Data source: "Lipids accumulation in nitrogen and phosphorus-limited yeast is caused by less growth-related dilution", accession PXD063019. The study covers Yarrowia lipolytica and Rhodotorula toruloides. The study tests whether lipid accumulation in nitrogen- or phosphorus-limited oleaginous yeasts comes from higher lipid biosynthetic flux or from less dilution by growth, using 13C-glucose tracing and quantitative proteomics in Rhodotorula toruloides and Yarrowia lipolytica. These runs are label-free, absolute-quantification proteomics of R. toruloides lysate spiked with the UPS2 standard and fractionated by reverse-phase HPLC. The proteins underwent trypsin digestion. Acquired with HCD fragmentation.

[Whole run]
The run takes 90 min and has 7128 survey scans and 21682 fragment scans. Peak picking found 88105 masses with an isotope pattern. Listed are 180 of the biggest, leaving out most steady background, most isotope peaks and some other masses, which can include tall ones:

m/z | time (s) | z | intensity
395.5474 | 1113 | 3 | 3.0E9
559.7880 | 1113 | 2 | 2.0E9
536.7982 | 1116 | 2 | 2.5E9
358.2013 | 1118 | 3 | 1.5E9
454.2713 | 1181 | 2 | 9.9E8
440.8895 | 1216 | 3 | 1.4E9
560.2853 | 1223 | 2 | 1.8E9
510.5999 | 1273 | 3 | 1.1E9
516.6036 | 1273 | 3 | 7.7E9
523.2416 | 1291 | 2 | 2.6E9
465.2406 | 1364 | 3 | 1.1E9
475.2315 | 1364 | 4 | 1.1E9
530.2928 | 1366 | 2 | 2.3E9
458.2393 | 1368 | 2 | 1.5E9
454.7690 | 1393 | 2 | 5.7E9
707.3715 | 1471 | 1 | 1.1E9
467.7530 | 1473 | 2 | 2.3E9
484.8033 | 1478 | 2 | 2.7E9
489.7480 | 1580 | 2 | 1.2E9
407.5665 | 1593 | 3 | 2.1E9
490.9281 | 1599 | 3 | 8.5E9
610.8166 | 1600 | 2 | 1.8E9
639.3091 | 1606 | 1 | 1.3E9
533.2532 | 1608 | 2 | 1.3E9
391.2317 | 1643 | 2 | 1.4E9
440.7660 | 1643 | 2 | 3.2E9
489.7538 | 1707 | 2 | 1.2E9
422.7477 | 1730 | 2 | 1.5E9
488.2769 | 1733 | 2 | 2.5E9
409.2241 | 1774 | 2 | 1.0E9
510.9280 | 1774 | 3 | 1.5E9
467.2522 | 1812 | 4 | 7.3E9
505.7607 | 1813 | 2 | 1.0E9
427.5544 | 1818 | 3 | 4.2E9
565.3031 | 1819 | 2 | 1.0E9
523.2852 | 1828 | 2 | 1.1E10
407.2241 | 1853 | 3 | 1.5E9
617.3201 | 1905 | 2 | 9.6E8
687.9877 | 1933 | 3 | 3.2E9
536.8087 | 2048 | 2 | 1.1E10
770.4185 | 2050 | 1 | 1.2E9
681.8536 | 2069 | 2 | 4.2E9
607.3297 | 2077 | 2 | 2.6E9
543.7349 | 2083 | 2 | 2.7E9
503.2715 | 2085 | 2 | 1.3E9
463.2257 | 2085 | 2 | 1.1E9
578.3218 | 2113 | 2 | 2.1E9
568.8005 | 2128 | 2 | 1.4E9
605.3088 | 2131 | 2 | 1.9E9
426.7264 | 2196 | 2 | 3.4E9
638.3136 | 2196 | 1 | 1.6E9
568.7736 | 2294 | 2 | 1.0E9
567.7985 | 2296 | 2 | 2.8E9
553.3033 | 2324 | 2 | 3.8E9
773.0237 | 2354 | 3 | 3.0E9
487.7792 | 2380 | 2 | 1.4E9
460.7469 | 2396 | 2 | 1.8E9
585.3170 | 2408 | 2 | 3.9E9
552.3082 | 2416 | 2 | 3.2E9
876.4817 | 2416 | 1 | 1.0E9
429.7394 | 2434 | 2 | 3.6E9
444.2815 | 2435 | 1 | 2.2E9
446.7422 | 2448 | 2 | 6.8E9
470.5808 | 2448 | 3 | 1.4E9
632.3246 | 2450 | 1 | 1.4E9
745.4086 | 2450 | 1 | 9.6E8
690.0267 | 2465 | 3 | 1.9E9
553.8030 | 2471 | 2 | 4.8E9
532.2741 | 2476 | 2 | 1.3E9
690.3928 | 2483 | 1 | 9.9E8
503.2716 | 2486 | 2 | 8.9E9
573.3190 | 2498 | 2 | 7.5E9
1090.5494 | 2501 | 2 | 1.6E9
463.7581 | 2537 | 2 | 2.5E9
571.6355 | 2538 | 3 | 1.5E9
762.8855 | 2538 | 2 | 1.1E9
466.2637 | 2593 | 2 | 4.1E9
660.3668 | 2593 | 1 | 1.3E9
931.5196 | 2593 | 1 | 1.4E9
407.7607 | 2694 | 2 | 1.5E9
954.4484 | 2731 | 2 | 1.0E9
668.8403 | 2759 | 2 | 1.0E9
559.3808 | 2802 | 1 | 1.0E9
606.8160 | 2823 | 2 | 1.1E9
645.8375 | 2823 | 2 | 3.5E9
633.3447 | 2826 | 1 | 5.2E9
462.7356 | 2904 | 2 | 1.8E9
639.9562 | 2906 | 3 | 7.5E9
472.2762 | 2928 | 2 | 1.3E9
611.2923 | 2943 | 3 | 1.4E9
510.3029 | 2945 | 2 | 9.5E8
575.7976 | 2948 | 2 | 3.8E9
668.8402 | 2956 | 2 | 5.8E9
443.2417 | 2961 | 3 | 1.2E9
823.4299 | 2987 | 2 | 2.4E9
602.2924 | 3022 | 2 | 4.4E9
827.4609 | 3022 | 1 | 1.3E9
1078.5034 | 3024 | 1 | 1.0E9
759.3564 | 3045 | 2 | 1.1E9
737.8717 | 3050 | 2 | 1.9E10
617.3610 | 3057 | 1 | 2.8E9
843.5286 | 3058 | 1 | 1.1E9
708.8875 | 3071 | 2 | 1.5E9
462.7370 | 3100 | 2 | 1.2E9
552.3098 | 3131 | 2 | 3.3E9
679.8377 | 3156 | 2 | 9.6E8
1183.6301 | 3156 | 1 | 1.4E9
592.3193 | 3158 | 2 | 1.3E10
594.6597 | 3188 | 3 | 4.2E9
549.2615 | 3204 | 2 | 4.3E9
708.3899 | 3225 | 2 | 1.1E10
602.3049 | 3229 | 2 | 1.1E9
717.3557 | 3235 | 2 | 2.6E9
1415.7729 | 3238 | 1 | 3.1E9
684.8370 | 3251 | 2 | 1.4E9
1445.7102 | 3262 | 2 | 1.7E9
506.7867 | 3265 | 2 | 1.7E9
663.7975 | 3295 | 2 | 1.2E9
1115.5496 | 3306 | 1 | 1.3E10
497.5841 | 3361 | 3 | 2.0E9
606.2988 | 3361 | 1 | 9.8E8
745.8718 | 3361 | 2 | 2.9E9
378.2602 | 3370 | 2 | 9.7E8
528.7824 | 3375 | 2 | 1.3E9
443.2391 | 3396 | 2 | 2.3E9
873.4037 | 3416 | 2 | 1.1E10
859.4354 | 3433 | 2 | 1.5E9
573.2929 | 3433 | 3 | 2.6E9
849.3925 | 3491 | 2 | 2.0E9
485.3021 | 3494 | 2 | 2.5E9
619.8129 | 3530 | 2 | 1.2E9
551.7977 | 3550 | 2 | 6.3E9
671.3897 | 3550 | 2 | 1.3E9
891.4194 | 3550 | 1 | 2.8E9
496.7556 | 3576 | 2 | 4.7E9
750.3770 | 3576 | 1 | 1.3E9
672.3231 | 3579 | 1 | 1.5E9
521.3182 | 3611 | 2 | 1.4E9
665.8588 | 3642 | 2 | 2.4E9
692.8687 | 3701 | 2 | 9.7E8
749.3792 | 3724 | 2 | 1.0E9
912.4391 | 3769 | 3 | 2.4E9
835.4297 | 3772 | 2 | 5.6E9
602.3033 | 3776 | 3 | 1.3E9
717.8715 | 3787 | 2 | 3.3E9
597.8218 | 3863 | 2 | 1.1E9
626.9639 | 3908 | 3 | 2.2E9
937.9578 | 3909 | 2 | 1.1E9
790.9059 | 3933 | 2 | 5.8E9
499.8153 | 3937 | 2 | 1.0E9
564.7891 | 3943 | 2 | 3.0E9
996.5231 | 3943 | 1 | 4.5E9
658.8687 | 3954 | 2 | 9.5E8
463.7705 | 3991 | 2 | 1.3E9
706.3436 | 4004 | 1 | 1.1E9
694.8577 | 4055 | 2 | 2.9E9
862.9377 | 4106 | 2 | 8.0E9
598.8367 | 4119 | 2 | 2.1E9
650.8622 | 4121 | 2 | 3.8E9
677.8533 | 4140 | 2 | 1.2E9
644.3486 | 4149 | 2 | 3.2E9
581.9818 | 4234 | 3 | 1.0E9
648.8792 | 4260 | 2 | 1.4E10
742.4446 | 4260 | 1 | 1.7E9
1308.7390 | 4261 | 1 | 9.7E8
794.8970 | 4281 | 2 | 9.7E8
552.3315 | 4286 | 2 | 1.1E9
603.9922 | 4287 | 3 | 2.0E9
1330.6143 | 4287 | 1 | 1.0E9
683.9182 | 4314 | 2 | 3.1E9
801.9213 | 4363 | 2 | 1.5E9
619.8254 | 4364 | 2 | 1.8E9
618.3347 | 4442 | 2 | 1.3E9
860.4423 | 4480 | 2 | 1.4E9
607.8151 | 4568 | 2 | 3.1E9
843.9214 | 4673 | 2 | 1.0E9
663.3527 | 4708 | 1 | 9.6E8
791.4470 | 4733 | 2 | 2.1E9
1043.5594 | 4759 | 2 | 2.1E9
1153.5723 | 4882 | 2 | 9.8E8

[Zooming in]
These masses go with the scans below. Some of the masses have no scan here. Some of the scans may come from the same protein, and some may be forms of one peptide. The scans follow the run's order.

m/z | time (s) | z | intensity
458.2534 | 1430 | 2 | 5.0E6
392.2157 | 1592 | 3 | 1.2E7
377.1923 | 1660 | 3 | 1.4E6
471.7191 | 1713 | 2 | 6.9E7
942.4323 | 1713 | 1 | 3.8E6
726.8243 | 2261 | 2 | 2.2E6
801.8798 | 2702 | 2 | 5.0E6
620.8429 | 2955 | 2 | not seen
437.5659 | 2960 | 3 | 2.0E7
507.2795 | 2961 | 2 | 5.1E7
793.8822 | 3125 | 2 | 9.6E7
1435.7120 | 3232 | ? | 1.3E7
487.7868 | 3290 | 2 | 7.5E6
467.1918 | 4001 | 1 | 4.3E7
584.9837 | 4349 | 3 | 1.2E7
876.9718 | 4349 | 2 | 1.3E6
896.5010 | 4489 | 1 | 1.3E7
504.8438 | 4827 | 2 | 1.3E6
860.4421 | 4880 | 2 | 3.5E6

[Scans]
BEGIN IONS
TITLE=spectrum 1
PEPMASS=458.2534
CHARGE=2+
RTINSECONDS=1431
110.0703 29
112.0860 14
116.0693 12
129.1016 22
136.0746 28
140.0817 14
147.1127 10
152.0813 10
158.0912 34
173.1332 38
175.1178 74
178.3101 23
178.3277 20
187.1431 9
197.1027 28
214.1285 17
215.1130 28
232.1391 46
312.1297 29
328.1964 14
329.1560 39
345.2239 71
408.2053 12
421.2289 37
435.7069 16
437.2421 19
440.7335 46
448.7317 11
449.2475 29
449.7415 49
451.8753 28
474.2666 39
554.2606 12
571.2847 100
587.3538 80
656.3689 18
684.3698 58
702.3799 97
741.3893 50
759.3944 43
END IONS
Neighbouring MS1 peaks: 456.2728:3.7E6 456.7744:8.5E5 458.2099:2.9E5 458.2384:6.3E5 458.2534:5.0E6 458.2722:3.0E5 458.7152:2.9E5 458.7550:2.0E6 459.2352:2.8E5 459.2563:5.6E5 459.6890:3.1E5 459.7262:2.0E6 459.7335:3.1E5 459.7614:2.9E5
Assigned peaks: b5 at 571.2847 | y6 at 702.3799 | y5 at 587.3538 | y1 at 175.1178 | y3 at 345.2239 | b6 at 684.3698 | b7 at 741.3893 | p-17^2+ at 449.7415 | y2 at 232.1391 | b3 at 329.1560 | y4 at 474.2666 | y7-17^2+ at 421.2289 | y1-17 at 158.0912 | b3-17 at 312.1297 | p-18^2+ at 449.2475 | y2-17 at 215.1130 | b2-17 at 197.1027 | a6 at 656.3689 | b2 at 214.1285 | R-17 immonium at 112.0860 | y3-17 at 328.1964 | b5-17 at 554.2606
Best match: GRDLELGR, good, 90%
From: Uncharacterized protein (FGENESH: predicted gene_10.150, A0A0K3CL82)

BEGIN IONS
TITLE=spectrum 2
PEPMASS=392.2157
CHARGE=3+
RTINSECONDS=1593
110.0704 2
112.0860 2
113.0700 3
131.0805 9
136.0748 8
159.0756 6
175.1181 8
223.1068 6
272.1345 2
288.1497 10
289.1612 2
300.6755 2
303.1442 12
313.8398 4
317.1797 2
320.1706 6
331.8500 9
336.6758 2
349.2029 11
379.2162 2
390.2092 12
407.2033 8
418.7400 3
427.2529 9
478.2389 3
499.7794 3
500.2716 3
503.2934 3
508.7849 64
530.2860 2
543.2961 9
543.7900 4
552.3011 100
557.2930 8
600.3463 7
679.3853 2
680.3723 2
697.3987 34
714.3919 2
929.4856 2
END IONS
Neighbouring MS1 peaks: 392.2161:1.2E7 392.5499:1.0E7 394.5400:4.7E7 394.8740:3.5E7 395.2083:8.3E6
Assigned peaks: y9^2+ at 552.3011 | y8^2+ at 508.7849 | y6 at 697.3987 | y3 at 390.2092 | y6^2+ at 349.2029 | b5^2+ at 288.1497 | a2 at 131.0805 | y9-18^2+ at 543.2961 | y7^2+ at 427.2529 | internal-SYR at 407.2033 | Y immonium at 136.0748 | y1 at 175.1181 | y5 at 600.3463 | internal-YR at 320.1706 | b2 at 159.0756 | y9-17^2+ at 543.7900 | b4 at 478.2389 | y7-17^2+ at 418.7400 | y8-18^2+ at 499.7794 | y4 at 503.2934 | y8-17^2+ at 500.2716 | y2-17 at 272.1345 | y6-17 at 680.3723 | y2 at 289.1612 | b6^2+ at 336.6758 | y6-18 at 679.3853 | R-17 immonium at 112.0860 | y5^2+ at 300.6755
Best match: ASYRPPLTNR, firm, 99%
From: Vacuolar protein sorting-associated protein 27 (FGENESH: predicted gene_6.159, A0A0K3CJN6)

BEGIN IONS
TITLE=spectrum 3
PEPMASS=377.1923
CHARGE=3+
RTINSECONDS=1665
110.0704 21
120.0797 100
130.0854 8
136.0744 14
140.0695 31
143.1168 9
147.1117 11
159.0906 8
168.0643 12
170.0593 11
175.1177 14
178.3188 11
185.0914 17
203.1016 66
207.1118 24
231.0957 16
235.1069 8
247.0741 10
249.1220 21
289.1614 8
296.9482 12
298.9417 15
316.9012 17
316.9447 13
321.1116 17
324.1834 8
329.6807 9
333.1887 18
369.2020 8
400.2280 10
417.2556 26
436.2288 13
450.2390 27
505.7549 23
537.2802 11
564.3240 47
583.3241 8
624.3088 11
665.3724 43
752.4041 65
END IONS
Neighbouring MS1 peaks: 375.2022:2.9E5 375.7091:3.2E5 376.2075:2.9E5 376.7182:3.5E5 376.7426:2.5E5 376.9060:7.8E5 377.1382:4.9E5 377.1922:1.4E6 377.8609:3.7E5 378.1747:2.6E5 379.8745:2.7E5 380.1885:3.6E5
Assigned peaks: F immonium at 120.0797 | a2 at 203.1016 | y6 at 752.4041 | y4 at 564.3240 | y5 at 665.3724 | y7^2+ at 450.2390 | y3 at 417.2556 | internal-FS-28 at 207.1118 | y8-18^2+ at 505.7549 | internal-TF at 249.1220 | y5^2+ at 333.1887 | b2 at 231.0957 | y1 at 147.1117 | y3-17 at 400.2280 | y5-18^2+ at 324.1834 | internal-FS at 235.1069 | y1-17 at 130.0854
Best match: TEFSTFNRK, firm, 99%
From: Vacuolar protein sorting-associated protein 27 (FGENESH: predicted gene_6.159, A0A0K3CJN6)

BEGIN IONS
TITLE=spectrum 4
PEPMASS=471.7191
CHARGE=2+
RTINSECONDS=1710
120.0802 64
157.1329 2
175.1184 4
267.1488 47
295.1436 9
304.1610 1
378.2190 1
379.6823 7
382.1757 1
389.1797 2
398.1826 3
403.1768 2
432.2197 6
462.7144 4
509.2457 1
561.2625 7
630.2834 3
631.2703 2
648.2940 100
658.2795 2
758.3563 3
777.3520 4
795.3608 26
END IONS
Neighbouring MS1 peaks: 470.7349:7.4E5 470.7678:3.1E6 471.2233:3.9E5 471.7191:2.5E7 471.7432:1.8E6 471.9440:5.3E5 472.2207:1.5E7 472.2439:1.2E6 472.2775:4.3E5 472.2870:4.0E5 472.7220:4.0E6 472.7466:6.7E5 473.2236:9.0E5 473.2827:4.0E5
Assigned peaks: y5 at 648.2940 | F immonium at 120.0802 | a2 at 267.1488 | y6 at 795.3608 | b2 at 295.1436 | y4 at 561.2625 | y3 at 432.2197 | y6-18 at 777.3520 | y1 at 175.1184 | p-18^2+ at 462.7144 | y5-18 at 630.2834 | y6^2+ at 398.1826 | y6-18^2+ at 389.1797 | y5-17 at 631.2703 | y2 at 304.1610 | b3 at 382.1757
Best match: FFSEQER, firm, 98%
From: Major facilitator superfamily domain-containing protein (AAT19DRAFT_9713, A0A2T0A0P4)

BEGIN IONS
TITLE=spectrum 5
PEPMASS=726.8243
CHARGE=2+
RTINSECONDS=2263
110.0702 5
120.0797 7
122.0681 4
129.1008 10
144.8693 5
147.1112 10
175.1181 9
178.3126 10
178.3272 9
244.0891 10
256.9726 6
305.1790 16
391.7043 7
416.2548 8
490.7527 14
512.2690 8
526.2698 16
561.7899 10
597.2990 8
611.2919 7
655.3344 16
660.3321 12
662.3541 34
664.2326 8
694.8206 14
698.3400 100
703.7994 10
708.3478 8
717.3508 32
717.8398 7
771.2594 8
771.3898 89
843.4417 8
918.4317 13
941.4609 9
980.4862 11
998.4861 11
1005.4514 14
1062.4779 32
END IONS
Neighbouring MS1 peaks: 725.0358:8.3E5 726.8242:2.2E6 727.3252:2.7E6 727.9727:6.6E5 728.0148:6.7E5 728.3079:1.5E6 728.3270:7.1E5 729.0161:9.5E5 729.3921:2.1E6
Assigned peaks: y6 at 771.3898 | y9 at 1062.4779 | p-64^2+ at 694.8206 | y8 at 1005.4514 | y7 at 918.4317 | b3 at 244.0891 | y8-64 at 941.4609 | y1 at 175.1181 | b7-18 at 664.2326 | y3 at 416.2548 | F immonium at 120.0797
Best match: GGEFGSM[+15.9949]PEELQR, firm, 99%
From: Uncharacterized protein (AAT19DRAFT_12807, A0A2T0ACQ0)

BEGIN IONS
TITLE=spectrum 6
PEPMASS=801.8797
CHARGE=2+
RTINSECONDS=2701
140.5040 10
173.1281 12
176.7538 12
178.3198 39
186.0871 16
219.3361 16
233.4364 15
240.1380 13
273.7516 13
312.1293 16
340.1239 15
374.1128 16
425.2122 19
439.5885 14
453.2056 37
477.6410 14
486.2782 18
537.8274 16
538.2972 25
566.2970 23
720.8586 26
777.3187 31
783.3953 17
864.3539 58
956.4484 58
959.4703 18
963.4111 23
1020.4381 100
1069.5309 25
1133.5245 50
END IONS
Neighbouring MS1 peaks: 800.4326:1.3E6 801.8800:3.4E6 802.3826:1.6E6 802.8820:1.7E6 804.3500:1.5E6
Assigned peaks: y9 at 1020.4381 | y7 at 864.3539 | y9-64 at 956.4484 | y10 at 1133.5245 | b6-17 at 453.2056 | y6 at 777.3187 | y10-64 at 1069.5309 | b7-17 at 566.2970 | y8 at 963.4111 | b3 at 186.0871 | b5-17 at 340.1239
Best match: GGAGNLIGVSPNEDM[+15.9949]R, good, 90%
From: Uncharacterized protein (FGENESH: predicted gene_10.150, A0A0K3CL82)

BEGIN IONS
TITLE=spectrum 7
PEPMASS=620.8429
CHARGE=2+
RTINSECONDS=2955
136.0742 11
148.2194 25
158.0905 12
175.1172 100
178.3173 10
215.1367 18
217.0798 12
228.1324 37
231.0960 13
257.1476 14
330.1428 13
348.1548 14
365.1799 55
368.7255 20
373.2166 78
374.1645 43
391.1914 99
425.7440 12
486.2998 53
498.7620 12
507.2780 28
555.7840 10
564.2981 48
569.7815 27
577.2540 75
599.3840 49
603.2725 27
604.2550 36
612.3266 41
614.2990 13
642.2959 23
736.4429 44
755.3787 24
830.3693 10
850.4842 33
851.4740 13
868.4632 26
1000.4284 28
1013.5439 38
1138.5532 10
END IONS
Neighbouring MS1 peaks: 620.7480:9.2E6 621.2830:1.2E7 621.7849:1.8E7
Assigned peaks: y1 at 175.1172 | b3 at 391.1914 | y3 at 373.2166 | y4 at 486.2998 | y5 at 599.3840 | y9^2+ at 564.2981 | y6 at 736.4429 | b3-17 at 374.1645 | p-17^2+ at 612.3266 | y8 at 1013.5439 | b2 at 228.1324 | y7 at 850.4842 | y8^2+ at 507.2780 | b7 at 868.4632 | b6 at 755.3787 | b5 at 642.2959 | y6^2+ at 368.7255 | a5 at 614.2990 | y1-17 at 158.0905 | y7^2+ at 425.7440 | y8-17^2+ at 498.7620 | Y immonium at 136.0742 | y9-17^2+ at 555.7840
Best match: INYNHLLPTR, firm, 99%
From: 60S ribosomal protein L27 (Rt10032_c04g2006, A0A511KC98)

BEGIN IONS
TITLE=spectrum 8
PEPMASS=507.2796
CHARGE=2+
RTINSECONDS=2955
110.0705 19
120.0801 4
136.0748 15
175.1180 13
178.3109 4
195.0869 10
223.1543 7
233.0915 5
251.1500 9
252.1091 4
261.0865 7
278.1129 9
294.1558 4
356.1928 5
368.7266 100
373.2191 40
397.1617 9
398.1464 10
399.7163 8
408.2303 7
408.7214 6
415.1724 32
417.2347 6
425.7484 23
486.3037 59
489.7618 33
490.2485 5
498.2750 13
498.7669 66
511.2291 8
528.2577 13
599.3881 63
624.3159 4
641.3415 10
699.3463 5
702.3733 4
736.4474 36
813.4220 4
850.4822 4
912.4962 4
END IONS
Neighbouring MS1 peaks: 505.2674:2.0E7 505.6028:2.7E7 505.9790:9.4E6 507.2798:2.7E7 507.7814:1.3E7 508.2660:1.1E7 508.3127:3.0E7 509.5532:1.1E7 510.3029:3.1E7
Relative to scan 7, this peptide measures about 227.13 Da lighter. Shared peaks include that scan's y1, y3, y4, y5, y6, y6^2+, y7 and y7^2+. Shifted by that mass: scan 7's b5 to 415.1724 (b3 here), b6 to 528.2577 (b4 here), b7 to 641.3415 (b5 here).
Assigned peaks: y6^2+ at 368.7266 | p-17^2+ at 498.7669 | y5 at 599.3881 | y4 at 486.3037 | y3 at 373.2191 | y6 at 736.4474 | b3 at 415.1724 | y7^2+ at 425.7484 | H immonium at 110.0705 | Y immonium at 136.0748 | b4 at 528.2577 | p-18^2+ at 498.2750 | y1 at 175.1180 | b3-17 at 398.1464 | b5 at 641.3415 | b3-18 at 397.1617 | internal-HL at 251.1500 | b2 at 278.1129 | b4-17 at 511.2291 | internal-HL-28 at 223.1543 | b2-17 at 261.0865 | y7-17^2+ at 417.2347 | y3-17 at 356.1928 | b5-17 at 624.3159 | y7 at 850.4822 | internal-NH at 252.1091
Best match: YNHLLPTR, firm, 99%
From: 60S ribosomal protein L27 (Rt10032_c04g2006, A0A511KC98)

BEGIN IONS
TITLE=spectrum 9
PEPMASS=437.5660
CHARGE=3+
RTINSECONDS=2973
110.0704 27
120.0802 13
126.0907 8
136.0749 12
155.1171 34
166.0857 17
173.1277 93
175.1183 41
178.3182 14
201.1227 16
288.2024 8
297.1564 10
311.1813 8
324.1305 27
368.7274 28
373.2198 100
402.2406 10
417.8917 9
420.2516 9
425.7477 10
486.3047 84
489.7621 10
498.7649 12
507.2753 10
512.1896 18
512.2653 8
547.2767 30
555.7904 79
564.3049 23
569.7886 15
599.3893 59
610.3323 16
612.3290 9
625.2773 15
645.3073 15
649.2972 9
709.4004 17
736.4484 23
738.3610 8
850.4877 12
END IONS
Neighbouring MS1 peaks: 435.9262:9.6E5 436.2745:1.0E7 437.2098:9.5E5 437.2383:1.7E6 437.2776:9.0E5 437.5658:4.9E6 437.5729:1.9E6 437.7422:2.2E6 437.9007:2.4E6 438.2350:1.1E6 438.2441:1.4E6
Against scan 7, the neutral mass is about 70.00 Da heavier. The peaks in common include that scan's y3, y4, y5, y6, y6^2+, y7, y7^2+ and y8^2+.
Assigned peaks: y3 at 373.2198 | a2 at 173.1277 | y4 at 486.3047 | y9^2+ at 555.7904 | y5 at 599.3893 | y1 at 175.1183 | y9-17^2+ at 547.2767 | y6^2+ at 368.7274 | H immonium at 110.0704 | y6 at 736.4484 | internal-N[-17.0265]YNH at 512.1896 | b2 at 201.1227 | y7 at 850.4877 | y8-17^2+ at 498.7649 | Y immonium at 136.0749 | y8^2+ at 507.2753 | y7^2+ at 425.7477 | y10^2+ at 612.3290
Best match: SIN[-17.0265]YNHLLPTR, fair, 65%
From: 60S ribosomal protein L27 (Rt10032_c04g2006, A0A511KC98), if the peptide is right

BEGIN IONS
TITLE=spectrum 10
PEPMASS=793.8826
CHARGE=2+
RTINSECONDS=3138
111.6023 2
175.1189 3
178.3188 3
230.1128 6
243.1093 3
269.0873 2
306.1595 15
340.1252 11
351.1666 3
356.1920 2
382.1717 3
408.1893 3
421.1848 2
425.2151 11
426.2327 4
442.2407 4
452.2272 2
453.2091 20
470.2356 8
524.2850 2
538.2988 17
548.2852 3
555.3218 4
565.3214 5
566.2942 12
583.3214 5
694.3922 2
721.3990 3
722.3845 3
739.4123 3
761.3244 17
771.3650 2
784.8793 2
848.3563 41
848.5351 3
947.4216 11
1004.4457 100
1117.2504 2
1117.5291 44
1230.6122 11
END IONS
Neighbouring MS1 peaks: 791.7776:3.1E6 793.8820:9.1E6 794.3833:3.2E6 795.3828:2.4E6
Compared with scan 6, this peptide measures about 15.99 Da lighter. Moved by the same mass: scan 6's y6 to 761.3244, y7 to 848.3563, y8 to 947.4216, y9 to 1004.4457, y10 to 1117.5291.
Assigned peaks: y9 at 1004.4457 | y10 at 1117.5291 | y7 at 848.3563 | b6-17 at 453.2091 | y6 at 761.3244 | y2 at 306.1595 | b7-17 at 566.2942 | y8 at 947.4216 | b5-17 at 340.1252 | y11 at 1230.6122 | b6 at 470.2356 | b7 at 583.3214 | a6 at 442.2407 | a7 at 555.3218 | b9-18 at 721.3990 | b9-17 at 722.3845 | y1 at 175.1189 | b9 at 739.4123 | b4 at 243.1093 | p-18^2+ at 784.8793 | y3 at 421.1848 | b6-18 at 452.2272 | internal-AGNL at 356.1920
Best match: GGAGNLIGVSPNEDMR, firm, 99%
From: Uncharacterized protein (FGENESH: predicted gene_10.150, A0A0K3CL82)

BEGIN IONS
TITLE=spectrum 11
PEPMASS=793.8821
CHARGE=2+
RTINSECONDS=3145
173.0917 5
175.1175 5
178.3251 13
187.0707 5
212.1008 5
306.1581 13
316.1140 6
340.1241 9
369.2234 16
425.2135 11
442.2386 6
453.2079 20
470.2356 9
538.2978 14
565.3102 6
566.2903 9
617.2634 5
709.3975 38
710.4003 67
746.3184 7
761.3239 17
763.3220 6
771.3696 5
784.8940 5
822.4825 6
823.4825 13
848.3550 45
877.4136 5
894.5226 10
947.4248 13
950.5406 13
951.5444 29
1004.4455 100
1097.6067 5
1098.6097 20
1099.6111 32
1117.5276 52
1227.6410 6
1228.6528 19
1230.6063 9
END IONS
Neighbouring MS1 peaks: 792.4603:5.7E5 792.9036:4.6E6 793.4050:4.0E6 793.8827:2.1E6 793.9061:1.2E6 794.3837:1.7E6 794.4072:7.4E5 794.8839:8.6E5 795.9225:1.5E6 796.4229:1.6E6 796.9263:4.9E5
Same precursor as scan 10 and at about the same time. Shared peaks include that scan's y1, y2, y6, y7, y8, y9, y10 and y11.
Assigned peaks: y9 at 1004.4455 | y10 at 1117.5276 | y7 at 848.3550 | b6-17 at 453.2079 | y6 at 761.3239 | y2 at 306.1581 | y8 at 947.4248 | b5-17 at 340.1241 | b7-17 at 566.2903 | b6 at 470.2356 | y11 at 1230.6063 | a6 at 442.2386 | b7-18 at 565.3102 | y1 at 175.1175 | internal-PN at 212.1008
Best match: GGAGNLIGVSPNEDMR, firm, 99%
From: Uncharacterized protein (FGENESH: predicted gene_10.150, A0A0K3CL82)

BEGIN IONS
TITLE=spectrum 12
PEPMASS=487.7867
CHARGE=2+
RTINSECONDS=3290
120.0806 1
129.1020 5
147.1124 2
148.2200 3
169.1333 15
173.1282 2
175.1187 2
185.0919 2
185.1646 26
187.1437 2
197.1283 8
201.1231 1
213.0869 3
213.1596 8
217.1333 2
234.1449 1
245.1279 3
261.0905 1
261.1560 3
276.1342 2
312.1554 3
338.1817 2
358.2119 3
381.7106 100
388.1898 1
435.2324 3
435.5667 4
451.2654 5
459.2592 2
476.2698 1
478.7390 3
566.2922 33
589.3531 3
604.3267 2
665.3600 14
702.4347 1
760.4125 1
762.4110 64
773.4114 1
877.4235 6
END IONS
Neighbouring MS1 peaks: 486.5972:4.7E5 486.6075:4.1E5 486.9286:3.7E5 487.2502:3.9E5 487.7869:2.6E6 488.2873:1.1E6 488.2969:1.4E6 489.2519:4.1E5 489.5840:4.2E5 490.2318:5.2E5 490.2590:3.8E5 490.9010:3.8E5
Assigned peaks: y6^2+ at 381.7106 | y6 at 762.4110 | y4 at 566.2922 | a2 at 185.1646 | internal-VP-28 at 169.1333 | y5 at 665.3600 | b2 at 213.1596 | internal-VP at 197.1283 | y3 at 451.2654 | internal-PVD at 312.1554 | y1 at 175.1187 | y2 at 338.1817
Best match: LVPVDIYR, firm, 98%
From: BY PROTMAP: gi|472586802|gb|EMS24321.1| BRCT domain protein Brc1 [Rhodosporidium toruloides NP11] gi|647398214|emb|CDR41900.1| RHTO0S06e07624g1_1 [Rhodosporidium toruloides] (FGENESH: predicted gene_3.485, A0A0K3CBA2)

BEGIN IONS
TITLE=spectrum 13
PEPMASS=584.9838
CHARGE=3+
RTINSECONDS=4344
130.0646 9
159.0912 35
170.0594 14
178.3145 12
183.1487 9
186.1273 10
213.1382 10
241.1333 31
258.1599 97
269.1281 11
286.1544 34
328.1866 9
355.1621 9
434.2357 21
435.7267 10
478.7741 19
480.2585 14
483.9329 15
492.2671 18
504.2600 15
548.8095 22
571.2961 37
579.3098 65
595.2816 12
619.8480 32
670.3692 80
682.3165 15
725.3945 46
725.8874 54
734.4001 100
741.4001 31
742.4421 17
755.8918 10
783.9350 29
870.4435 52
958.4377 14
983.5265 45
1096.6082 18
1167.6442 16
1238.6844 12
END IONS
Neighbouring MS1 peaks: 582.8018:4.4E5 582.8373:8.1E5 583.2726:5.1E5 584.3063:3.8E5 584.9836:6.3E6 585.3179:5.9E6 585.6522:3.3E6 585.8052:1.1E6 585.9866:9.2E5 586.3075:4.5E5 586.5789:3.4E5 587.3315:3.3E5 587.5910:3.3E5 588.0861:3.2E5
Assigned peaks: y14^2+ at 734.4001 | a2 at 258.1599 | y6 at 670.3692 | p-17^3+ at 579.3098 | y14-17^2+ at 725.8874 | y8 at 870.4435 | y14-18^2+ at 725.3945 | y9 at 983.5265 | y5 at 571.2961 | W immonium at 159.0912 | b2 at 286.1544 | y12^2+ at 619.8480 | y7 at 741.4001 | y15^2+ at 783.9350 | y10^2+ at 548.8095 | y4 at 434.2357 | y10 at 1096.6082 | y9^2+ at 492.2671 | y11 at 1167.6442 | y12 at 1238.6844 | y8^2+ at 435.7267
Best match: WVQTAALLEAVHSATR, firm, 99%
From: Very-long-chain (3R)-3-hydroxyacyl-CoA dehydratase (RHTO0S_19e02498g, A0A061BH58)

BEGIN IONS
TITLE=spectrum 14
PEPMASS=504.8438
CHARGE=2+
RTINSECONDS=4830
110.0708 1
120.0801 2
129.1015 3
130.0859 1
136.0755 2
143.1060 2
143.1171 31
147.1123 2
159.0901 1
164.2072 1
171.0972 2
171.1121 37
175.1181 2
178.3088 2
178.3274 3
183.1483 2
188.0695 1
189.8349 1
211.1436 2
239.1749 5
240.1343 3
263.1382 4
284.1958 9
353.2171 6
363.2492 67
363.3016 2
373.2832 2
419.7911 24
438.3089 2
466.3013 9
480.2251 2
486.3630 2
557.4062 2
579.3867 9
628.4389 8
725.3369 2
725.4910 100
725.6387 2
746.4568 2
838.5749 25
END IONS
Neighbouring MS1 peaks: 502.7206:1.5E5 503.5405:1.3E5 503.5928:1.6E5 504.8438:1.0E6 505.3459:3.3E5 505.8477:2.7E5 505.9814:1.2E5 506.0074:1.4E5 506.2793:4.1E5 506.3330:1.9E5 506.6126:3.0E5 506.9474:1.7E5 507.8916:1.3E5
Assigned peaks: y7 at 725.4910 | y7^2+ at 363.2492 | b2 at 171.1121 | a2 at 143.1171 | y8 at 838.5749 | y8^2+ at 419.7911 | internal-PAALLL at 579.3867 | internal-PAALL at 466.3013 | b3 at 284.1958 | y6 at 628.4389 | internal-LPAA at 353.2171 | internal-PAA at 240.1343 | y1-18 at 129.1015 | y5 at 557.4062 | internal-LP at 211.1436 | y3 at 373.2832 | internal-LP-28 at 183.1483 | y4 at 486.3630 | y1 at 147.1123 | y1-17 at 130.0859
Best match: AVLPAALLLK, firm, 99%
From: Major facilitator superfamily domain-containing protein (AAT19DRAFT_9713, A0A2T0A0P4)

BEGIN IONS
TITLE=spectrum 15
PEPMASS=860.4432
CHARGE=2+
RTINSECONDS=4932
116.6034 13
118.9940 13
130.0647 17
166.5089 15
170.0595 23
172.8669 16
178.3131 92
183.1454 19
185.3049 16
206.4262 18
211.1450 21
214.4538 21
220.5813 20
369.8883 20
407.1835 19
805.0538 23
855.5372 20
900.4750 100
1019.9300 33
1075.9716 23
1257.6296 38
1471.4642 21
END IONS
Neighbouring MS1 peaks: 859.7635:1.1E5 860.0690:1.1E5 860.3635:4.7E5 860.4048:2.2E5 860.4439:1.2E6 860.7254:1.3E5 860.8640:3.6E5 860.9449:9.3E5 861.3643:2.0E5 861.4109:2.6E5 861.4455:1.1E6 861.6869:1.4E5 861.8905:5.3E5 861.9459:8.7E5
Assigned peaks: none made
Best match: no peptide assigned

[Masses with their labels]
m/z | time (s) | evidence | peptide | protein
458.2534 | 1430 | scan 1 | GRDLELGR | Uncharacterized protein (A0A0K3CL82)
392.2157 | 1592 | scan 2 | ASYRPPLTNR | Vacuolar protein sorting-associated protein 27 (A0A0K3CJN6)
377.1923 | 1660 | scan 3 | TEFSTFNRK | Vacuolar protein sorting-associated protein 27 (A0A0K3CJN6)
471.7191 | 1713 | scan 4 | FFSEQER | Major facilitator superfamily domain-containing protein (A0A2T0A0P4)
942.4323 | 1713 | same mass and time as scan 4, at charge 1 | FFSEQER | Major facilitator superfamily domain-containing protein (A0A2T0A0P4)
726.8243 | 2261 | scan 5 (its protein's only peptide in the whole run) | GGEFGSM[+15.9949]PEELQR | Uncharacterized protein (A0A2T0ACQ0) (rests on one peptide)
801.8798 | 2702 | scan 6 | GGAGNLIGVSPNEDM[+15.9949]R | Uncharacterized protein (A0A0K3CL82)
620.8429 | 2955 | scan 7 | INYNHLLPTR | 60S ribosomal protein L27 (A0A511KC98)
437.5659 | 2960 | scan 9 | SIN[-17.0265]YNHLLPTR (uncertain) | 60S ribosomal protein L27 (A0A511KC98), if the peptide is right
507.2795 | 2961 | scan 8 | YNHLLPTR | 60S ribosomal protein L27 (A0A511KC98)
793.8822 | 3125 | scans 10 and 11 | GGAGNLIGVSPNEDMR | Uncharacterized protein (A0A0K3CL82)
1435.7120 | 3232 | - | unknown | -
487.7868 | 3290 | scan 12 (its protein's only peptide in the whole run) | LVPVDIYR | BY PROTMAP: gi|472586802|gb|EMS24321.1| BRCT domain protein Brc1 [Rhodosporidium toruloides NP11] gi|647398214|emb|CDR41900.1| RHTO0S06e07624g1_1 [Rhodosporidium toruloides] (A0A0K3CBA2) (rests on one peptide)
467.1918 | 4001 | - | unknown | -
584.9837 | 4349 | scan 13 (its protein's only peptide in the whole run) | WVQTAALLEAVHSATR | Very-long-chain (3R)-3-hydroxyacyl-CoA dehydratase (A0A061BH58) (rests on one peptide)
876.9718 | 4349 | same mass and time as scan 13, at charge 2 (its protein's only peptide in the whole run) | WVQTAALLEAVHSATR | Very-long-chain (3R)-3-hydroxyacyl-CoA dehydratase (A0A061BH58) (rests on one peptide)
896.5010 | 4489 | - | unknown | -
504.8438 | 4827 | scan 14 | AVLPAALLLK | Major facilitator superfamily domain-containing protein (A0A2T0A0P4)
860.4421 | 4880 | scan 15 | unknown | -

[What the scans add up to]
- Scans 1, 6, 10 and 11: 2 peptides of Uncharacterized protein (FGENESH: predicted gene_10.150, A0A0K3CL82). These scans cover residues 179-194 and 241-248 of its 305 residues.
- Scans 2 and 3: 2 peptides of Vacuolar protein sorting-associated protein 27 (FGENESH: predicted gene_6.159, A0A0K3CJN6). These scans cover residues 209-217 and 502-511 of its 659 residues.
- Scans 4 and 14: 2 peptides of Major facilitator superfamily domain-containing protein (AAT19DRAFT_9713, A0A2T0A0P4). These scans cover residues 180-189 and 318-324 of its 597 residues.
- Scans 7 and 8: 2 peptides of 60S ribosomal protein L27 (Rt10032_c04g2006, A0A511KC98). These scans cover residues 75-84 of its 136 residues. Scan 9 may belong here too.